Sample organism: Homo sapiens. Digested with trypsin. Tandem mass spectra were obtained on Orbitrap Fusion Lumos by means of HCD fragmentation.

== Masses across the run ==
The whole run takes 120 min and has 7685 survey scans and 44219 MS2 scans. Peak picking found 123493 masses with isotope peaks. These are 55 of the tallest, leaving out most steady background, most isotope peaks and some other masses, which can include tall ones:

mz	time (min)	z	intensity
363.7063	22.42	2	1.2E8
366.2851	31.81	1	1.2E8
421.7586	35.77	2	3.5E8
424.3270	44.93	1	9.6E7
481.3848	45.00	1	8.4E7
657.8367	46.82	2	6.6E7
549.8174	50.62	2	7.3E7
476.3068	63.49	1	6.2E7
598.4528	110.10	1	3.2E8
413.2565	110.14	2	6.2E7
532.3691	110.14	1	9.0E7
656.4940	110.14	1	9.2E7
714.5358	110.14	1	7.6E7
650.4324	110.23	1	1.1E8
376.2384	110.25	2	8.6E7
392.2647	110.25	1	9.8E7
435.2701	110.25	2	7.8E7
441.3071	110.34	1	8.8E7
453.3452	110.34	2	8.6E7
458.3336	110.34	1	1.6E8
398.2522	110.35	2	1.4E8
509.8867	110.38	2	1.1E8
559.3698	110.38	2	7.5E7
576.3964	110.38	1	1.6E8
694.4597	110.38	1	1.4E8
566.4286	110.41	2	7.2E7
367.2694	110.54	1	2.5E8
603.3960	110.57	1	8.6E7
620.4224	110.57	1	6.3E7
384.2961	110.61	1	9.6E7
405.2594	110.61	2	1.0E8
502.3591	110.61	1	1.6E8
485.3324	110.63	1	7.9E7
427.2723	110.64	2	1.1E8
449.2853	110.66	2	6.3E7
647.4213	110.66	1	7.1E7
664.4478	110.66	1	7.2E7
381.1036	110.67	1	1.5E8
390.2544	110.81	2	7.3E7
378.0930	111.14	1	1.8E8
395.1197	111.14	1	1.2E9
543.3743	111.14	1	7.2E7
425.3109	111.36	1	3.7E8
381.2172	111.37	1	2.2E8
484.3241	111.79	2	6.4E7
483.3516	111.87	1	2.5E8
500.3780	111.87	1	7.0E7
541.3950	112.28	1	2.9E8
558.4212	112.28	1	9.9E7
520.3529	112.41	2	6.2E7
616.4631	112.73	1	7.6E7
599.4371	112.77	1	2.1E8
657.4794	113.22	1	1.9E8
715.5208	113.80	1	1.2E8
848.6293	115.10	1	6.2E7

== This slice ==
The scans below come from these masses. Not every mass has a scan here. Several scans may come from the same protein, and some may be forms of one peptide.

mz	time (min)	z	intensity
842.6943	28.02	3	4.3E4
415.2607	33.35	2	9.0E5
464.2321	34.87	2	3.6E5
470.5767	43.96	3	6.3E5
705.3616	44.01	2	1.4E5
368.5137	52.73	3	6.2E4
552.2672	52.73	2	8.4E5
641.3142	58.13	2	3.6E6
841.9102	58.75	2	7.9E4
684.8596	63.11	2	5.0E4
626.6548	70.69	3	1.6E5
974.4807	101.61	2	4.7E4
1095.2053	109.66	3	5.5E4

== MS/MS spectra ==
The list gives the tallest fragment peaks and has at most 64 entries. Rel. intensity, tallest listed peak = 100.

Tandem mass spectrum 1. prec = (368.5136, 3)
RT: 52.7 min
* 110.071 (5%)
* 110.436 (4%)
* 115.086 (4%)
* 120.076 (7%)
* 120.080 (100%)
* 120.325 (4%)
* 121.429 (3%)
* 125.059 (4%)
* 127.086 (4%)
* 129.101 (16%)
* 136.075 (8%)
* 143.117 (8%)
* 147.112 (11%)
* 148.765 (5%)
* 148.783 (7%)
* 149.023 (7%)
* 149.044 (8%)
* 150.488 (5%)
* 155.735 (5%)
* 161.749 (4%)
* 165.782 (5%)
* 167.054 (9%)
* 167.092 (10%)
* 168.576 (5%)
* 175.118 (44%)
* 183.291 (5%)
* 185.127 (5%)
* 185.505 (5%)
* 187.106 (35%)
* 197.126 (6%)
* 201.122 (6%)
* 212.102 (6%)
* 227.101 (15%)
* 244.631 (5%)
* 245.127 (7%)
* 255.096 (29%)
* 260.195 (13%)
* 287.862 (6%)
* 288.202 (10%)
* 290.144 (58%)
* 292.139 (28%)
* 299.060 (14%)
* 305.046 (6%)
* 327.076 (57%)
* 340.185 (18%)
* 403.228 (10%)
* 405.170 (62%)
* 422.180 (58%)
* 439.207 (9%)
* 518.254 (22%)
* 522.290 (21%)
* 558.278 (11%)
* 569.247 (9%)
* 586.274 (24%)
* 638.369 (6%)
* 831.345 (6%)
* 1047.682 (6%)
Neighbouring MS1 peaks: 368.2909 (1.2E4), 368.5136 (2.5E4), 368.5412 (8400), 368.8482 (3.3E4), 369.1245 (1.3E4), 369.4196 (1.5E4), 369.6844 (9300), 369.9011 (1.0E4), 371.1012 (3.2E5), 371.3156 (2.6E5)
Rank 1: H[Carbamidomethyl]PFFLDDR, probability 0.45; [Carbamidomethyl]-HPFFLDDR, probability 0.25
Protein: Acid ceramidase (ASAH1, Q13510), if the peptide is right
Identified fragments for the first candidate: 120.080 (imm F) | 405.170 (y3) | 290.144 (y2) | 175.118 (y1) | 292.139 (b2) | 586.274 (b4) | 518.254 (y4) | 558.278 (a4) | 167.092 (a1) | 439.207 (b3) | 245.127 (internal PF) | 110.071 (imm H)

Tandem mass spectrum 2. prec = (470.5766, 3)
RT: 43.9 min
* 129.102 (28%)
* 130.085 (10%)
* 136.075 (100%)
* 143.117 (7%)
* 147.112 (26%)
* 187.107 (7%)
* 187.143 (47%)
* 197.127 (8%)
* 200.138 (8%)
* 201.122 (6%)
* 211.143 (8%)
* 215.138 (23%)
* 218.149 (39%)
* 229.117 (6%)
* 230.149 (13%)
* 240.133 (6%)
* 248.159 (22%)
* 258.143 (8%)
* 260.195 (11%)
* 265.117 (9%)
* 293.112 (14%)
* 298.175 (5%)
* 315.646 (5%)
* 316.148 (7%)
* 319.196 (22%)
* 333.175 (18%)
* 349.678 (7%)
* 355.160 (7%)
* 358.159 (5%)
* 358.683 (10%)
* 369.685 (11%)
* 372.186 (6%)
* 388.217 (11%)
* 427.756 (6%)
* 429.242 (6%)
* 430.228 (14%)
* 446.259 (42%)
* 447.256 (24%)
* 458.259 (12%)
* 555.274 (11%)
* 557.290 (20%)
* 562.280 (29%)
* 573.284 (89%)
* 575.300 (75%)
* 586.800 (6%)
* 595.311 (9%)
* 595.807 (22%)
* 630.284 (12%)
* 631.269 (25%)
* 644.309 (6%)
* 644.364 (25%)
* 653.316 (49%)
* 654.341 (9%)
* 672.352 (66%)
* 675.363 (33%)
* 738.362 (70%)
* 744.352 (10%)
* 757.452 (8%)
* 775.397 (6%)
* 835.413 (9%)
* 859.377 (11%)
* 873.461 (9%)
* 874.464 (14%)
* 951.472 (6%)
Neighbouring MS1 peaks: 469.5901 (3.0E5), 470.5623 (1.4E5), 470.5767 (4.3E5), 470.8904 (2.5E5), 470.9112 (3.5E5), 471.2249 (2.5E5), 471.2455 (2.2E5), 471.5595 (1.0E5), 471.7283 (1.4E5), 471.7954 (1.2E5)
Rank 1: KESLDVYELDAK, probability 0.99
Protein: Acid ceramidase (ASAH1, Q13510)
Identified fragments: 136.075 (imm Y) | 573.284 (b5) | 575.300 (y5) | 738.362 (y6) | 672.352 (b6) | 446.259 (y4) | 218.149 (y2) | 129.102 (y1-H2O) | 147.112 (y1) | 557.290 (y5-H2O) | 333.175 (y3) | 293.112 (internal YE) | 230.149 (a2) | 458.259 (b4) | 369.685 (y6++) | 555.274 (b5-H2O) | 130.085 (y1-NH3) | 265.117 (internal YE-CO) | 654.341 (b6-H2O) | 835.413 (b7) | 258.143 (b2) | 200.138 (y2-H2O) | 316.148 (y3-NH3) | 201.122 (y2-NH3) | 229.117 (internal LD) | 240.133 (b2-H2O) | 358.159 (internal ELD)

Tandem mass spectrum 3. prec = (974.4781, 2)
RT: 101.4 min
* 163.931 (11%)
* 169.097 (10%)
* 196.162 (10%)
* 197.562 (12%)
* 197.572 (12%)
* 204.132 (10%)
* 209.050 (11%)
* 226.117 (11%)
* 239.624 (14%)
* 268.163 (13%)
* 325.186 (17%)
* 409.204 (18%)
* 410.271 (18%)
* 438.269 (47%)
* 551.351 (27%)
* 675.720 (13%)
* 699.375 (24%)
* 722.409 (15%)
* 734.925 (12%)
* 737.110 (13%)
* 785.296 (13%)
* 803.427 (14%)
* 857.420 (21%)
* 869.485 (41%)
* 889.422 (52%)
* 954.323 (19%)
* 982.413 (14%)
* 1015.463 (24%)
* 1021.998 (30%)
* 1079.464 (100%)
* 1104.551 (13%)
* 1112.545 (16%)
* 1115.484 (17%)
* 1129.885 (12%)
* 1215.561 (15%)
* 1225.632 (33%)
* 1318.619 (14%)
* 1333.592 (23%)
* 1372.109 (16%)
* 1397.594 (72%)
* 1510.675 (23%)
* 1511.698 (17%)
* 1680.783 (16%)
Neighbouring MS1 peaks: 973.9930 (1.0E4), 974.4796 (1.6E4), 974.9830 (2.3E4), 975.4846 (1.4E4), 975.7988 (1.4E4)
Rank 1: [Carbamidomethyl]-LPGLLGNFPGPFEEEM[Oxidation]K, probability 0.80
Protein: Acid ceramidase (ASAH1, Q13510), if the peptide is right
Identified fragments: 1079.464 (y9) | 1397.594 (y12) | 889.422 (y16++) | 438.269 (b4) | 869.485 (b8) | 551.351 (b5) | 1015.463 (y9-CH4SO) | 1333.592 (y12-CH4SO) | 1510.675 (y13) | 857.420 (y16-CH4SO++) | 410.271 (a4) | 325.186 (b3) | 1680.783 (y15) | 722.409 (b7) | 982.413 (y8) | 268.163 (b2)

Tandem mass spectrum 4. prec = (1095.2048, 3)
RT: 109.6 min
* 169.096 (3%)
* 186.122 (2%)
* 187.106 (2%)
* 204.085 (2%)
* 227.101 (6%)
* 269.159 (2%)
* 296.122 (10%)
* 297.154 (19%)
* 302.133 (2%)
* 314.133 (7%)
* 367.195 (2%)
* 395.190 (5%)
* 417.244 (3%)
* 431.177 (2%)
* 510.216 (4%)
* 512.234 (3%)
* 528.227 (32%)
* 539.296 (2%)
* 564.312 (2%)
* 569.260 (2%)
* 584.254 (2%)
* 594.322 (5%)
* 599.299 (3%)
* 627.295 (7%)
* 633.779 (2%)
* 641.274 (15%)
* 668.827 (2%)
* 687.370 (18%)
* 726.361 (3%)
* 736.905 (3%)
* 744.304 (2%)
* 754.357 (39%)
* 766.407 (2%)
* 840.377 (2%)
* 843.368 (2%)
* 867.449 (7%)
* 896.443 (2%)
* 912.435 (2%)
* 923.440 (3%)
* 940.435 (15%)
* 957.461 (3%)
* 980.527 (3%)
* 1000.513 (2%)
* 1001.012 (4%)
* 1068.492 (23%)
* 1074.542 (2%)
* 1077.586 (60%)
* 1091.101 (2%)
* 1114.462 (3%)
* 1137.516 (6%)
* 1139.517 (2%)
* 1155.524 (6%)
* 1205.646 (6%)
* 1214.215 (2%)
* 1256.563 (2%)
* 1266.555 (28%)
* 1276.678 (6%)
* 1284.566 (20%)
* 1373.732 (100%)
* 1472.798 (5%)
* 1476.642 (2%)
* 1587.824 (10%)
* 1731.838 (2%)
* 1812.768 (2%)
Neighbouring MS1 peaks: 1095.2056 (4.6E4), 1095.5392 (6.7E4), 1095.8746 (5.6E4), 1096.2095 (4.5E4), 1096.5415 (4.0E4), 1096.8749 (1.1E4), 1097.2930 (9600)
Rank 1: [Carbamidomethyl]-IPEDEIWQSEPESVDVPAQPITTTFLER, probability 0.75
Protein: Amine oxidase [flavin-containing] B (MAOB, P27338), if the peptide is right
Identified fragments: 1373.732 (y12) | 1077.586 (y9) | 754.357 (b6) | 528.227 (internal PESVD) | 1266.555 (b10-H2O) | 1068.492 (b8) | 1284.566 (b10) | 297.154 (internal PAQ) | 687.370 (y12++) | 940.435 (b7) | 641.274 (b5) | 1587.824 (y14) | 296.122 (internal SEP-H2O) | 867.449 (y7) | 627.295 (internal PESVDV) | 314.133 (internal SEP) | 227.101 (internal PE) | 1155.524 (b9) | 1205.646 (y10) | 1137.516 (b9-H2O) | 1276.678 (y11) | 594.322 (y10-H2O++) | 1472.798 (y13) | 1001.012 (y18++ M+1) | 980.527 (y8) | 736.905 (y13++) | 169.096 (internal PA) | 512.234 (b4) | 417.244 (y3) | 726.361 (a6) | 302.133 (internal SVD) | 766.407 (y6) | 187.106 (internal SV) | 564.312 (y4) | 539.296 (y9++) | 1000.513 (y18++) | 584.254 (internal PEDEI) | 912.435 (a7) | 1256.563 (a10) | 431.177 (internal ESVD)

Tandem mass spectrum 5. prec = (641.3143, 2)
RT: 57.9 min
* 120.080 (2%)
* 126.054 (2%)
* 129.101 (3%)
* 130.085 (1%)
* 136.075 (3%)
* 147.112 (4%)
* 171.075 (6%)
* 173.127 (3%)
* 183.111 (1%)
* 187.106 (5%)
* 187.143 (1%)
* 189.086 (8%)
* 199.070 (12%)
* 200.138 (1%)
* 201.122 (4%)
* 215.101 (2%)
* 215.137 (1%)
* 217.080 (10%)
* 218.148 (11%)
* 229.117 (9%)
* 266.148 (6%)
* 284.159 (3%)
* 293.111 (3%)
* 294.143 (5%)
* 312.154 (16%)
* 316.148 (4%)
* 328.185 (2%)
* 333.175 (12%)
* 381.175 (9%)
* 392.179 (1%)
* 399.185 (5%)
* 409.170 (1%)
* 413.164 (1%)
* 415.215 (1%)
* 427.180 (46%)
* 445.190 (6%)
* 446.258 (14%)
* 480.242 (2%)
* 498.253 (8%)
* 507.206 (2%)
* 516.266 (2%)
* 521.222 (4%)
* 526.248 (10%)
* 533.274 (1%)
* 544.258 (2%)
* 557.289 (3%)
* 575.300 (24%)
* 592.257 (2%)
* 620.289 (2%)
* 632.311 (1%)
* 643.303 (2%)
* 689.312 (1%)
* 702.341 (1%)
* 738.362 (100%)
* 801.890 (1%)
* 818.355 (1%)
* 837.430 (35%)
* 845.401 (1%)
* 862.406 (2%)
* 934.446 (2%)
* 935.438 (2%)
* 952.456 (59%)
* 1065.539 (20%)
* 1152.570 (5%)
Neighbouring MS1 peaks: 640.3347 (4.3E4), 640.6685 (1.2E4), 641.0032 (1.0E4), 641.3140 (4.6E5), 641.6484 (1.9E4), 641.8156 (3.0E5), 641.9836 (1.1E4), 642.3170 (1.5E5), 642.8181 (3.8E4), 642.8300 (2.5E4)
Against scan 2, the neutral mass is about 128.09 Da lighter. The peaks in common include scan 2's y1, y2, y3, y4, y5 and y6. Moved by the same mass: scan 2's b5 to 445.190 (b4 here), b6 to 544.258 (b5 here).
Rank 1: ESLDVYELDAK, probability 0.99
Protein: Acid ceramidase (ASAH1, Q13510)
Identified fragments: 738.362 (y6) | 952.456 (y8) | 427.180 (b4-H2O) | 837.430 (y7) | 575.300 (y5) | 1065.539 (y9) | 312.154 (b3-H2O) | 446.258 (y4) | 199.070 (b2-H2O) | 333.175 (y3) | 218.148 (y2) | 526.248 (b5-H2O) | 217.080 (b2) | 229.117 (internal LD) | 189.086 (a2) | 445.190 (b4) | 187.106 (internal DV-CO) | 1152.570 (y10) | 201.122 (y2-NH3) | 147.112 (y1) | 316.148 (y3-NH3) | 521.222 (internal YELD) | 129.101 (y1-H2O) | 557.289 (y5-H2O) | 293.111 (internal YE) | 136.075 (imm Y) | 544.258 (b5) | 934.446 (y8-H2O) | 507.206 (internal DVYE) | 215.101 (internal DV) | 516.266 (a5) | 328.185 (internal LDV) | 935.438 (y8-NH3) | 200.138 (y2-H2O) | 533.274 (y9++) | 689.312 (b6-H2O) | 818.355 (b7-H2O) | 392.179 (internal VYE) | 415.215 (internal SLDV) | 130.085 (y1-NH3) | 632.311 (parent-H2O++)

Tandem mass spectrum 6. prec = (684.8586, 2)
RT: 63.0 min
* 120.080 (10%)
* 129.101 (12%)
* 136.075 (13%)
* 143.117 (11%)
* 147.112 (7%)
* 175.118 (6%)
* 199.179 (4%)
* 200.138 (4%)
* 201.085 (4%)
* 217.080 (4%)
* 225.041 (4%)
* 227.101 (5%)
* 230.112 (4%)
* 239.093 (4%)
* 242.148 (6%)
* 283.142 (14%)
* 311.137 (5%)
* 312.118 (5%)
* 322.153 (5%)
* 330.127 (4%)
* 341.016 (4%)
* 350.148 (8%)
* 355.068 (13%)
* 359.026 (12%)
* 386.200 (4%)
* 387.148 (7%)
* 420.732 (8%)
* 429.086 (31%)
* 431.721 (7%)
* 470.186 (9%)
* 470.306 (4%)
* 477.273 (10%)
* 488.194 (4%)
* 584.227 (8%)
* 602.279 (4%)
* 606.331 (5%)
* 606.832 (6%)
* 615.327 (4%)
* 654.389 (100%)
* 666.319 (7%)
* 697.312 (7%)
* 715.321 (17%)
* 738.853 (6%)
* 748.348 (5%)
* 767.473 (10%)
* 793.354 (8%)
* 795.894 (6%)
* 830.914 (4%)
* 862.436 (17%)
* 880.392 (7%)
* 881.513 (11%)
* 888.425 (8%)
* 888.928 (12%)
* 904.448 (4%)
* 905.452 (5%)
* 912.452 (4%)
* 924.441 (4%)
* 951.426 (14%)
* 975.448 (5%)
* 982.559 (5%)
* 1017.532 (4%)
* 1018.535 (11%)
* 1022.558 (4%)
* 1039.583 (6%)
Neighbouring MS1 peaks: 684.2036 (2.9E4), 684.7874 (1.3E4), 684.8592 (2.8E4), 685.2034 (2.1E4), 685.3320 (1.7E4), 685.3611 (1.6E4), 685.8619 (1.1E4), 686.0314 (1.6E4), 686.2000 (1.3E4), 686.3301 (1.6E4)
Rank 1: [Acetyl]-ASEGTNIPSPVVR, probability 0.99
Protein: Tripartite motif-containing protein 2 (TRIM2, Q9C040)
Identified fragments: 654.389 (y6) | 715.321 (b7) | 881.513 (y8) | 767.473 (y7) | 470.186 (b5-H2O) | 584.227 (b6-H2O) | 697.312 (b7-H2O) | 387.148 (b4) | 175.118 (y1) | 1039.583 (y10) | 312.118 (b3-H2O) | 982.559 (y9) | 201.085 (b2) | 330.127 (b3) | 1022.558 (y10-NH3) | 470.306 (y4) | 488.194 (b5) | 386.200 (internal GTNI)

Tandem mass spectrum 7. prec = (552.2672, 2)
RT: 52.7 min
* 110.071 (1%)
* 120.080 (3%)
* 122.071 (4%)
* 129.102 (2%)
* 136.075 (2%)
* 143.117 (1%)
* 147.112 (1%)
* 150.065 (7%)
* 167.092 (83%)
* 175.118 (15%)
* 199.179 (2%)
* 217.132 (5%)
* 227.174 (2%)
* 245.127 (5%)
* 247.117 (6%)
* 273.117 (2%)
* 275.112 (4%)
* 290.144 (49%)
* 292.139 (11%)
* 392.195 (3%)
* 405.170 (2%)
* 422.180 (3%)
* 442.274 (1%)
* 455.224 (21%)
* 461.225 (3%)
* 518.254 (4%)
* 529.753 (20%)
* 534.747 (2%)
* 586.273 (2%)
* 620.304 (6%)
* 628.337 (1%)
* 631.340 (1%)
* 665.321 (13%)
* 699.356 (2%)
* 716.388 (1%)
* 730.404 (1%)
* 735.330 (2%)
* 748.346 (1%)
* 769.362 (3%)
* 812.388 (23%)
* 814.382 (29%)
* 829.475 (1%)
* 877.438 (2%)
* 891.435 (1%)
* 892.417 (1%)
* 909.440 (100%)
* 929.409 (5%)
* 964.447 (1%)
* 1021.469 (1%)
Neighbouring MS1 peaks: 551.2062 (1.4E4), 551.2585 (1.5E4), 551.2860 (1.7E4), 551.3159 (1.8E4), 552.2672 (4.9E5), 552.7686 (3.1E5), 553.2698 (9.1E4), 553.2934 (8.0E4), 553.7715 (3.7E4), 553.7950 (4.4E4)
Rank 1: [Carbamidomethyl]-HPFFLDDR, probability 0.55; H[Carbamidomethyl]PFFLDDR, probability 0.35
Protein: Acid ceramidase (ASAH1, Q13510)
Identified fragments for the first candidate: 909.440 (y7) | 167.092 (a1) | 290.144 (y2) | 814.382 (b6) | 812.388 (y6) | 455.224 (y7++) | 175.118 (y1) | 665.321 (y5) | 292.139 (b2) | 620.304 (internal PFFLD) | 929.409 (b7) | 245.127 (internal PF) | 217.132 (internal PF-CO) | 518.254 (y4) | 120.080 (imm F) | 392.195 (internal PFF) | 699.356 (b5) | 405.170 (y3) | 586.273 (b4) | 273.117 (y2-NH3) | 735.330 (internal PFFLDD) | 110.071 (imm H) | 892.417 (y7-NH3) | 891.435 (y7-H2O)

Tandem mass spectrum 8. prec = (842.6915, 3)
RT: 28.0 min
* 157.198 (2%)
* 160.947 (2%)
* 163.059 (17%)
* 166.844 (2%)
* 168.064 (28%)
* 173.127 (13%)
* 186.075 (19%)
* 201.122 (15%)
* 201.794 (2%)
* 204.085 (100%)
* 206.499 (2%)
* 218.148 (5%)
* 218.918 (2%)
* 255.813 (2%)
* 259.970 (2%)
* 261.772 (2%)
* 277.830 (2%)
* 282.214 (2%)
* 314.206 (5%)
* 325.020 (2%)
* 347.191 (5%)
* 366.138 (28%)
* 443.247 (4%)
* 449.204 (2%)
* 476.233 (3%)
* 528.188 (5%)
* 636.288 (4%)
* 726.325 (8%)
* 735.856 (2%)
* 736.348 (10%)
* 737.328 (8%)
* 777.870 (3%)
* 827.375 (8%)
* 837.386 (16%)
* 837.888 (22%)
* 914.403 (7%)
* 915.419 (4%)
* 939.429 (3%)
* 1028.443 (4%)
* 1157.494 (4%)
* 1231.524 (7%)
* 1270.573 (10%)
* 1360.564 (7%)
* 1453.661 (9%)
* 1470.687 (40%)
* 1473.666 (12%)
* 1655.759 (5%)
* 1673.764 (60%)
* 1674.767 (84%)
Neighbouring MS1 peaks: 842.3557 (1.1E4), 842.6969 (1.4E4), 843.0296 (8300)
Rank 1: TVLEN[Glycan:HexNAc2Hex4]STSYEEAK at M+1, probability 0.90
Protein: Acid ceramidase (ASAH1, Q13510)
Identified fragments: 204.085 (HexNAc oxonium) | 1674.767 (Y1 M+1) | 1673.764 (Y1) | 1470.687 (Y0) | 168.064 (HexNAc-2H2O oxonium) | 366.138 (HexHexNAc oxonium) | 837.888 (Y1++ M+1) | 186.075 (HexNAc-H2O oxonium) | 837.386 (Y1++) | 201.122 (b2) | 173.127 (a2) | 1270.573 (y11) | 726.325 (y6) | 827.375 (y7) | 914.403 (y8) | 218.148 (y2) | 347.191 (y3) | 314.206 (b3) | 528.188 (Hex2HexNAc oxonium) | 1028.443 (y9) | 443.247 (b4) | 1157.494 (y10) | 476.233 (y4)

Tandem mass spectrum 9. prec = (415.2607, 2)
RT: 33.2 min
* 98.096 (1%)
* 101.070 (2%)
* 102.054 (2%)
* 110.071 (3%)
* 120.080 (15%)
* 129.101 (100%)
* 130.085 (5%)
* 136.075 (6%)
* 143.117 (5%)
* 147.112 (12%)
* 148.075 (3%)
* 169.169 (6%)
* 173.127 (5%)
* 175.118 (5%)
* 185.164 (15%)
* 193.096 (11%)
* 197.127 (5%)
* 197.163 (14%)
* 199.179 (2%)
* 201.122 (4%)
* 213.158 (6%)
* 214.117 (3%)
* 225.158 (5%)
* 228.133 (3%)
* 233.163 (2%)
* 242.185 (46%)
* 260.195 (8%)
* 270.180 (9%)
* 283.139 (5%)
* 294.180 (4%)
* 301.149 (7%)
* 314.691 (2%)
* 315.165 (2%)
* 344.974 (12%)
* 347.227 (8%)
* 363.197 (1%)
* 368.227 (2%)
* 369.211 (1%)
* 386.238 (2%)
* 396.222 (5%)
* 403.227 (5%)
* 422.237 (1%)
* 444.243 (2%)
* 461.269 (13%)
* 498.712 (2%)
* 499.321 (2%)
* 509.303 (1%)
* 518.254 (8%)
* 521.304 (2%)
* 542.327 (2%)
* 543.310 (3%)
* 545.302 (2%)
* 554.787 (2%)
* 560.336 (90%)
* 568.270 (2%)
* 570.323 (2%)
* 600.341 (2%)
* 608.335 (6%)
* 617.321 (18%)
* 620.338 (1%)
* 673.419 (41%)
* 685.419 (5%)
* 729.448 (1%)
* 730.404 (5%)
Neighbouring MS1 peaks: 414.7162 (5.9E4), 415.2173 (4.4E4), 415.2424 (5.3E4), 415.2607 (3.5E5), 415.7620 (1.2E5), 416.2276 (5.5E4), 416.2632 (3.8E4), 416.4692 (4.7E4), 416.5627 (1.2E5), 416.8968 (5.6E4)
Rank 1: [Carbamidomethyl]-VIVNSLK, probability 0.85
Protein: Acid ceramidase (ASAH1, Q13510)
Identified fragments: 129.101 (a1) | 560.336 (y5) | 242.185 (a2) | 673.419 (y6) | 185.164 (internal IV-CO) | 461.269 (y4) | 147.112 (y1) | 270.180 (b2) | 347.227 (y3) | 260.195 (y2) | 301.149 (internal VNS) | 213.158 (internal IV) | 130.085 (y1-NH3) | 283.139 (internal VNS-H2O) | 173.127 (internal SL-CO) | 201.122 (internal SL) | 214.117 (internal VN) | 543.310 (y5-NH3) | 570.323 (b5) | 315.165 (internal NSL) | 542.327 (y5-H2O) | 444.243 (y4-NH3)

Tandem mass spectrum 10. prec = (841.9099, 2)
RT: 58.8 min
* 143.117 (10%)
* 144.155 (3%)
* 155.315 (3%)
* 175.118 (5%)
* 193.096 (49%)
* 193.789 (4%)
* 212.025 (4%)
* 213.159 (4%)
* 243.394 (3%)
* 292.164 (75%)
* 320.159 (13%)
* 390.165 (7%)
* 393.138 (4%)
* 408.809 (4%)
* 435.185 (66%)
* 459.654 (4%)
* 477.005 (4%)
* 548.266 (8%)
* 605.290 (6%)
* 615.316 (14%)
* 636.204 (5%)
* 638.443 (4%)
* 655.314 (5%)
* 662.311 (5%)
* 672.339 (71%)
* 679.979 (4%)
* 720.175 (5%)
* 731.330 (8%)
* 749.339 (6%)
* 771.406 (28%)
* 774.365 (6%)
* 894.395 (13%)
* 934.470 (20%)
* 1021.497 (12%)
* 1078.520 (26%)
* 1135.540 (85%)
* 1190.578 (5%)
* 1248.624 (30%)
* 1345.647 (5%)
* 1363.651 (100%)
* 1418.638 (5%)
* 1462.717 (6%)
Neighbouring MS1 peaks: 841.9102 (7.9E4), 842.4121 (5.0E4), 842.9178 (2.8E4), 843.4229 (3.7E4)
Rank 1: [Carbamidomethyl]-YVDLGGSYVGPTQNR, probability 0.85
Protein: Amine oxidase [flavin-containing] B (MAOB, P27338)
Identified fragments: 1363.651 (y13) | 1135.540 (y11) | 292.164 (a2) | 672.339 (y6) | 435.185 (b3) | 193.096 (a1) | 1248.624 (y12) | 771.406 (y7) | 1078.520 (y10) | 934.470 (y8) | 615.316 (y5) | 894.395 (b8-H2O) | 320.159 (b2) | 1021.497 (y9) | 731.330 (b7-H2O) | 548.266 (b4) | 605.290 (b5) | 749.339 (b7) | 1462.717 (y14) | 1345.647 (y13-H2O) | 655.314 (y6-NH3) | 662.311 (b6) | 175.118 (y1)

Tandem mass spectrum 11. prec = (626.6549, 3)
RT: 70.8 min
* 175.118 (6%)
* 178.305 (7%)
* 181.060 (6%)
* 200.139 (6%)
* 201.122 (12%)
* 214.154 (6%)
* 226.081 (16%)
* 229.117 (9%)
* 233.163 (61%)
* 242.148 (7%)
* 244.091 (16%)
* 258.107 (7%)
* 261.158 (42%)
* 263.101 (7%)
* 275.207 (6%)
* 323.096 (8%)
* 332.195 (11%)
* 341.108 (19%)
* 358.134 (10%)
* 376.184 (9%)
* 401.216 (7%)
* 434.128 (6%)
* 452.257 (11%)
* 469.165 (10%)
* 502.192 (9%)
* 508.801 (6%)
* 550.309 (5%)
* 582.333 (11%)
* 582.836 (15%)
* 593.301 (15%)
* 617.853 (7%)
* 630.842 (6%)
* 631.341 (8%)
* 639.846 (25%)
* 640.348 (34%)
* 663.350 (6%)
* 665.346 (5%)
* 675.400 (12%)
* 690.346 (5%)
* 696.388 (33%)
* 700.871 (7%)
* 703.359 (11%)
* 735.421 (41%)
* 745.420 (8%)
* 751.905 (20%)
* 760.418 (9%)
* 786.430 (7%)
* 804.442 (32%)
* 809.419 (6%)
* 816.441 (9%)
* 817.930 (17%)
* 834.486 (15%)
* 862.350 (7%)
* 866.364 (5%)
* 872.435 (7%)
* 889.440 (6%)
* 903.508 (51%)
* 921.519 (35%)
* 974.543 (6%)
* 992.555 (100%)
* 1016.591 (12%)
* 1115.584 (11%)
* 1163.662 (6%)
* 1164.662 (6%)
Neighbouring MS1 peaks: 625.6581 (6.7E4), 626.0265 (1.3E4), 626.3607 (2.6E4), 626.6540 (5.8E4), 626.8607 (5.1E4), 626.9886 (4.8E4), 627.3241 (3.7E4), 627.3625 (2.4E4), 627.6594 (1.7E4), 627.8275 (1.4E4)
Rank 1: ENDQLDFIVETEGLKK, probability 0.99
Protein: Tripartite motif-containing protein 2 (TRIM2, Q9C040)
Identified fragments: 903.508 (y8) | 640.348 (y11++ M+1) | 696.388 (y12++) | 804.442 (y7) | 639.846 (y11++) | 751.905 (y13-NH3++) | 341.108 (b3-H2O) | 817.930 (y14++) | 244.091 (b2) | 226.081 (b2-H2O) | 582.836 (y10++ M+1) | 1016.591 (y9) | 675.400 (y6) | 582.333 (y10++) | 452.257 (y8++) | 358.134 (internal NDQ) | 469.165 (b4-H2O) | 376.184 (internal LDF) | 760.418 (y13++) | 631.341 (y11-H2O++ M+1) | 862.350 (b7) | 786.430 (y7-H2O) | 630.842 (y11-H2O++) | 1164.662 (y10 M+1) | 1163.662 (y10) | 275.207 (y2) | 508.801 (y9++) | 809.419 (y14-NH3++)

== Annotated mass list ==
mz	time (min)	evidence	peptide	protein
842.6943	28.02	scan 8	TVLEN[Glycan:HexNAc2Hex4]STSYEEAK at M+1	ASAH1
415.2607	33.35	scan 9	[Carbamidomethyl]-VIVNSLK	ASAH1
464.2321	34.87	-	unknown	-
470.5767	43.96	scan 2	KESLDVYELDAK	ASAH1
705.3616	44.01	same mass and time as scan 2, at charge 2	KESLDVYELDAK	ASAH1
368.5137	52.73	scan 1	H[Carbamidomethyl]PFFLDDR (only a guess)	ASAH1, if the peptide is right
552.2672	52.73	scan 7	[Carbamidomethyl]-HPFFLDDR (site uncertain)	ASAH1
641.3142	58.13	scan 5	ESLDVYELDAK	ASAH1
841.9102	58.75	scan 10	[Carbamidomethyl]-YVDLGGSYVGPTQNR	MAOB
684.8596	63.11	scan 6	[Acetyl]-ASEGTNIPSPVVR	TRIM2
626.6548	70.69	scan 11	ENDQLDFIVETEGLKK	TRIM2
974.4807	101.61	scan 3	[Carbamidomethyl]-LPGLLGNFPGPFEEEM[Oxidation]K (uncertain)	ASAH1, if the peptide is right
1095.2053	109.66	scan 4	[Carbamidomethyl]-IPEDEIWQSEPESVDVPAQPITTTFLER (uncertain)	MAOB, if the peptide is right

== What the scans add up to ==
- Scans 2, 5, 7, 8 and 9: 5 peptides of Acid ceramidase (ASAH1, Q13510). These scans cover residues 75-81, 255-267, 299-310 and 326-333 of its 395 residues. Scans 1 and 3 may belong here too.
- Scans 6 and 11: 2 peptides of Tripartite motif-containing protein 2 (TRIM2, Q9C040). These scans cover residues 2-14 and 295-310 of its 744 residues.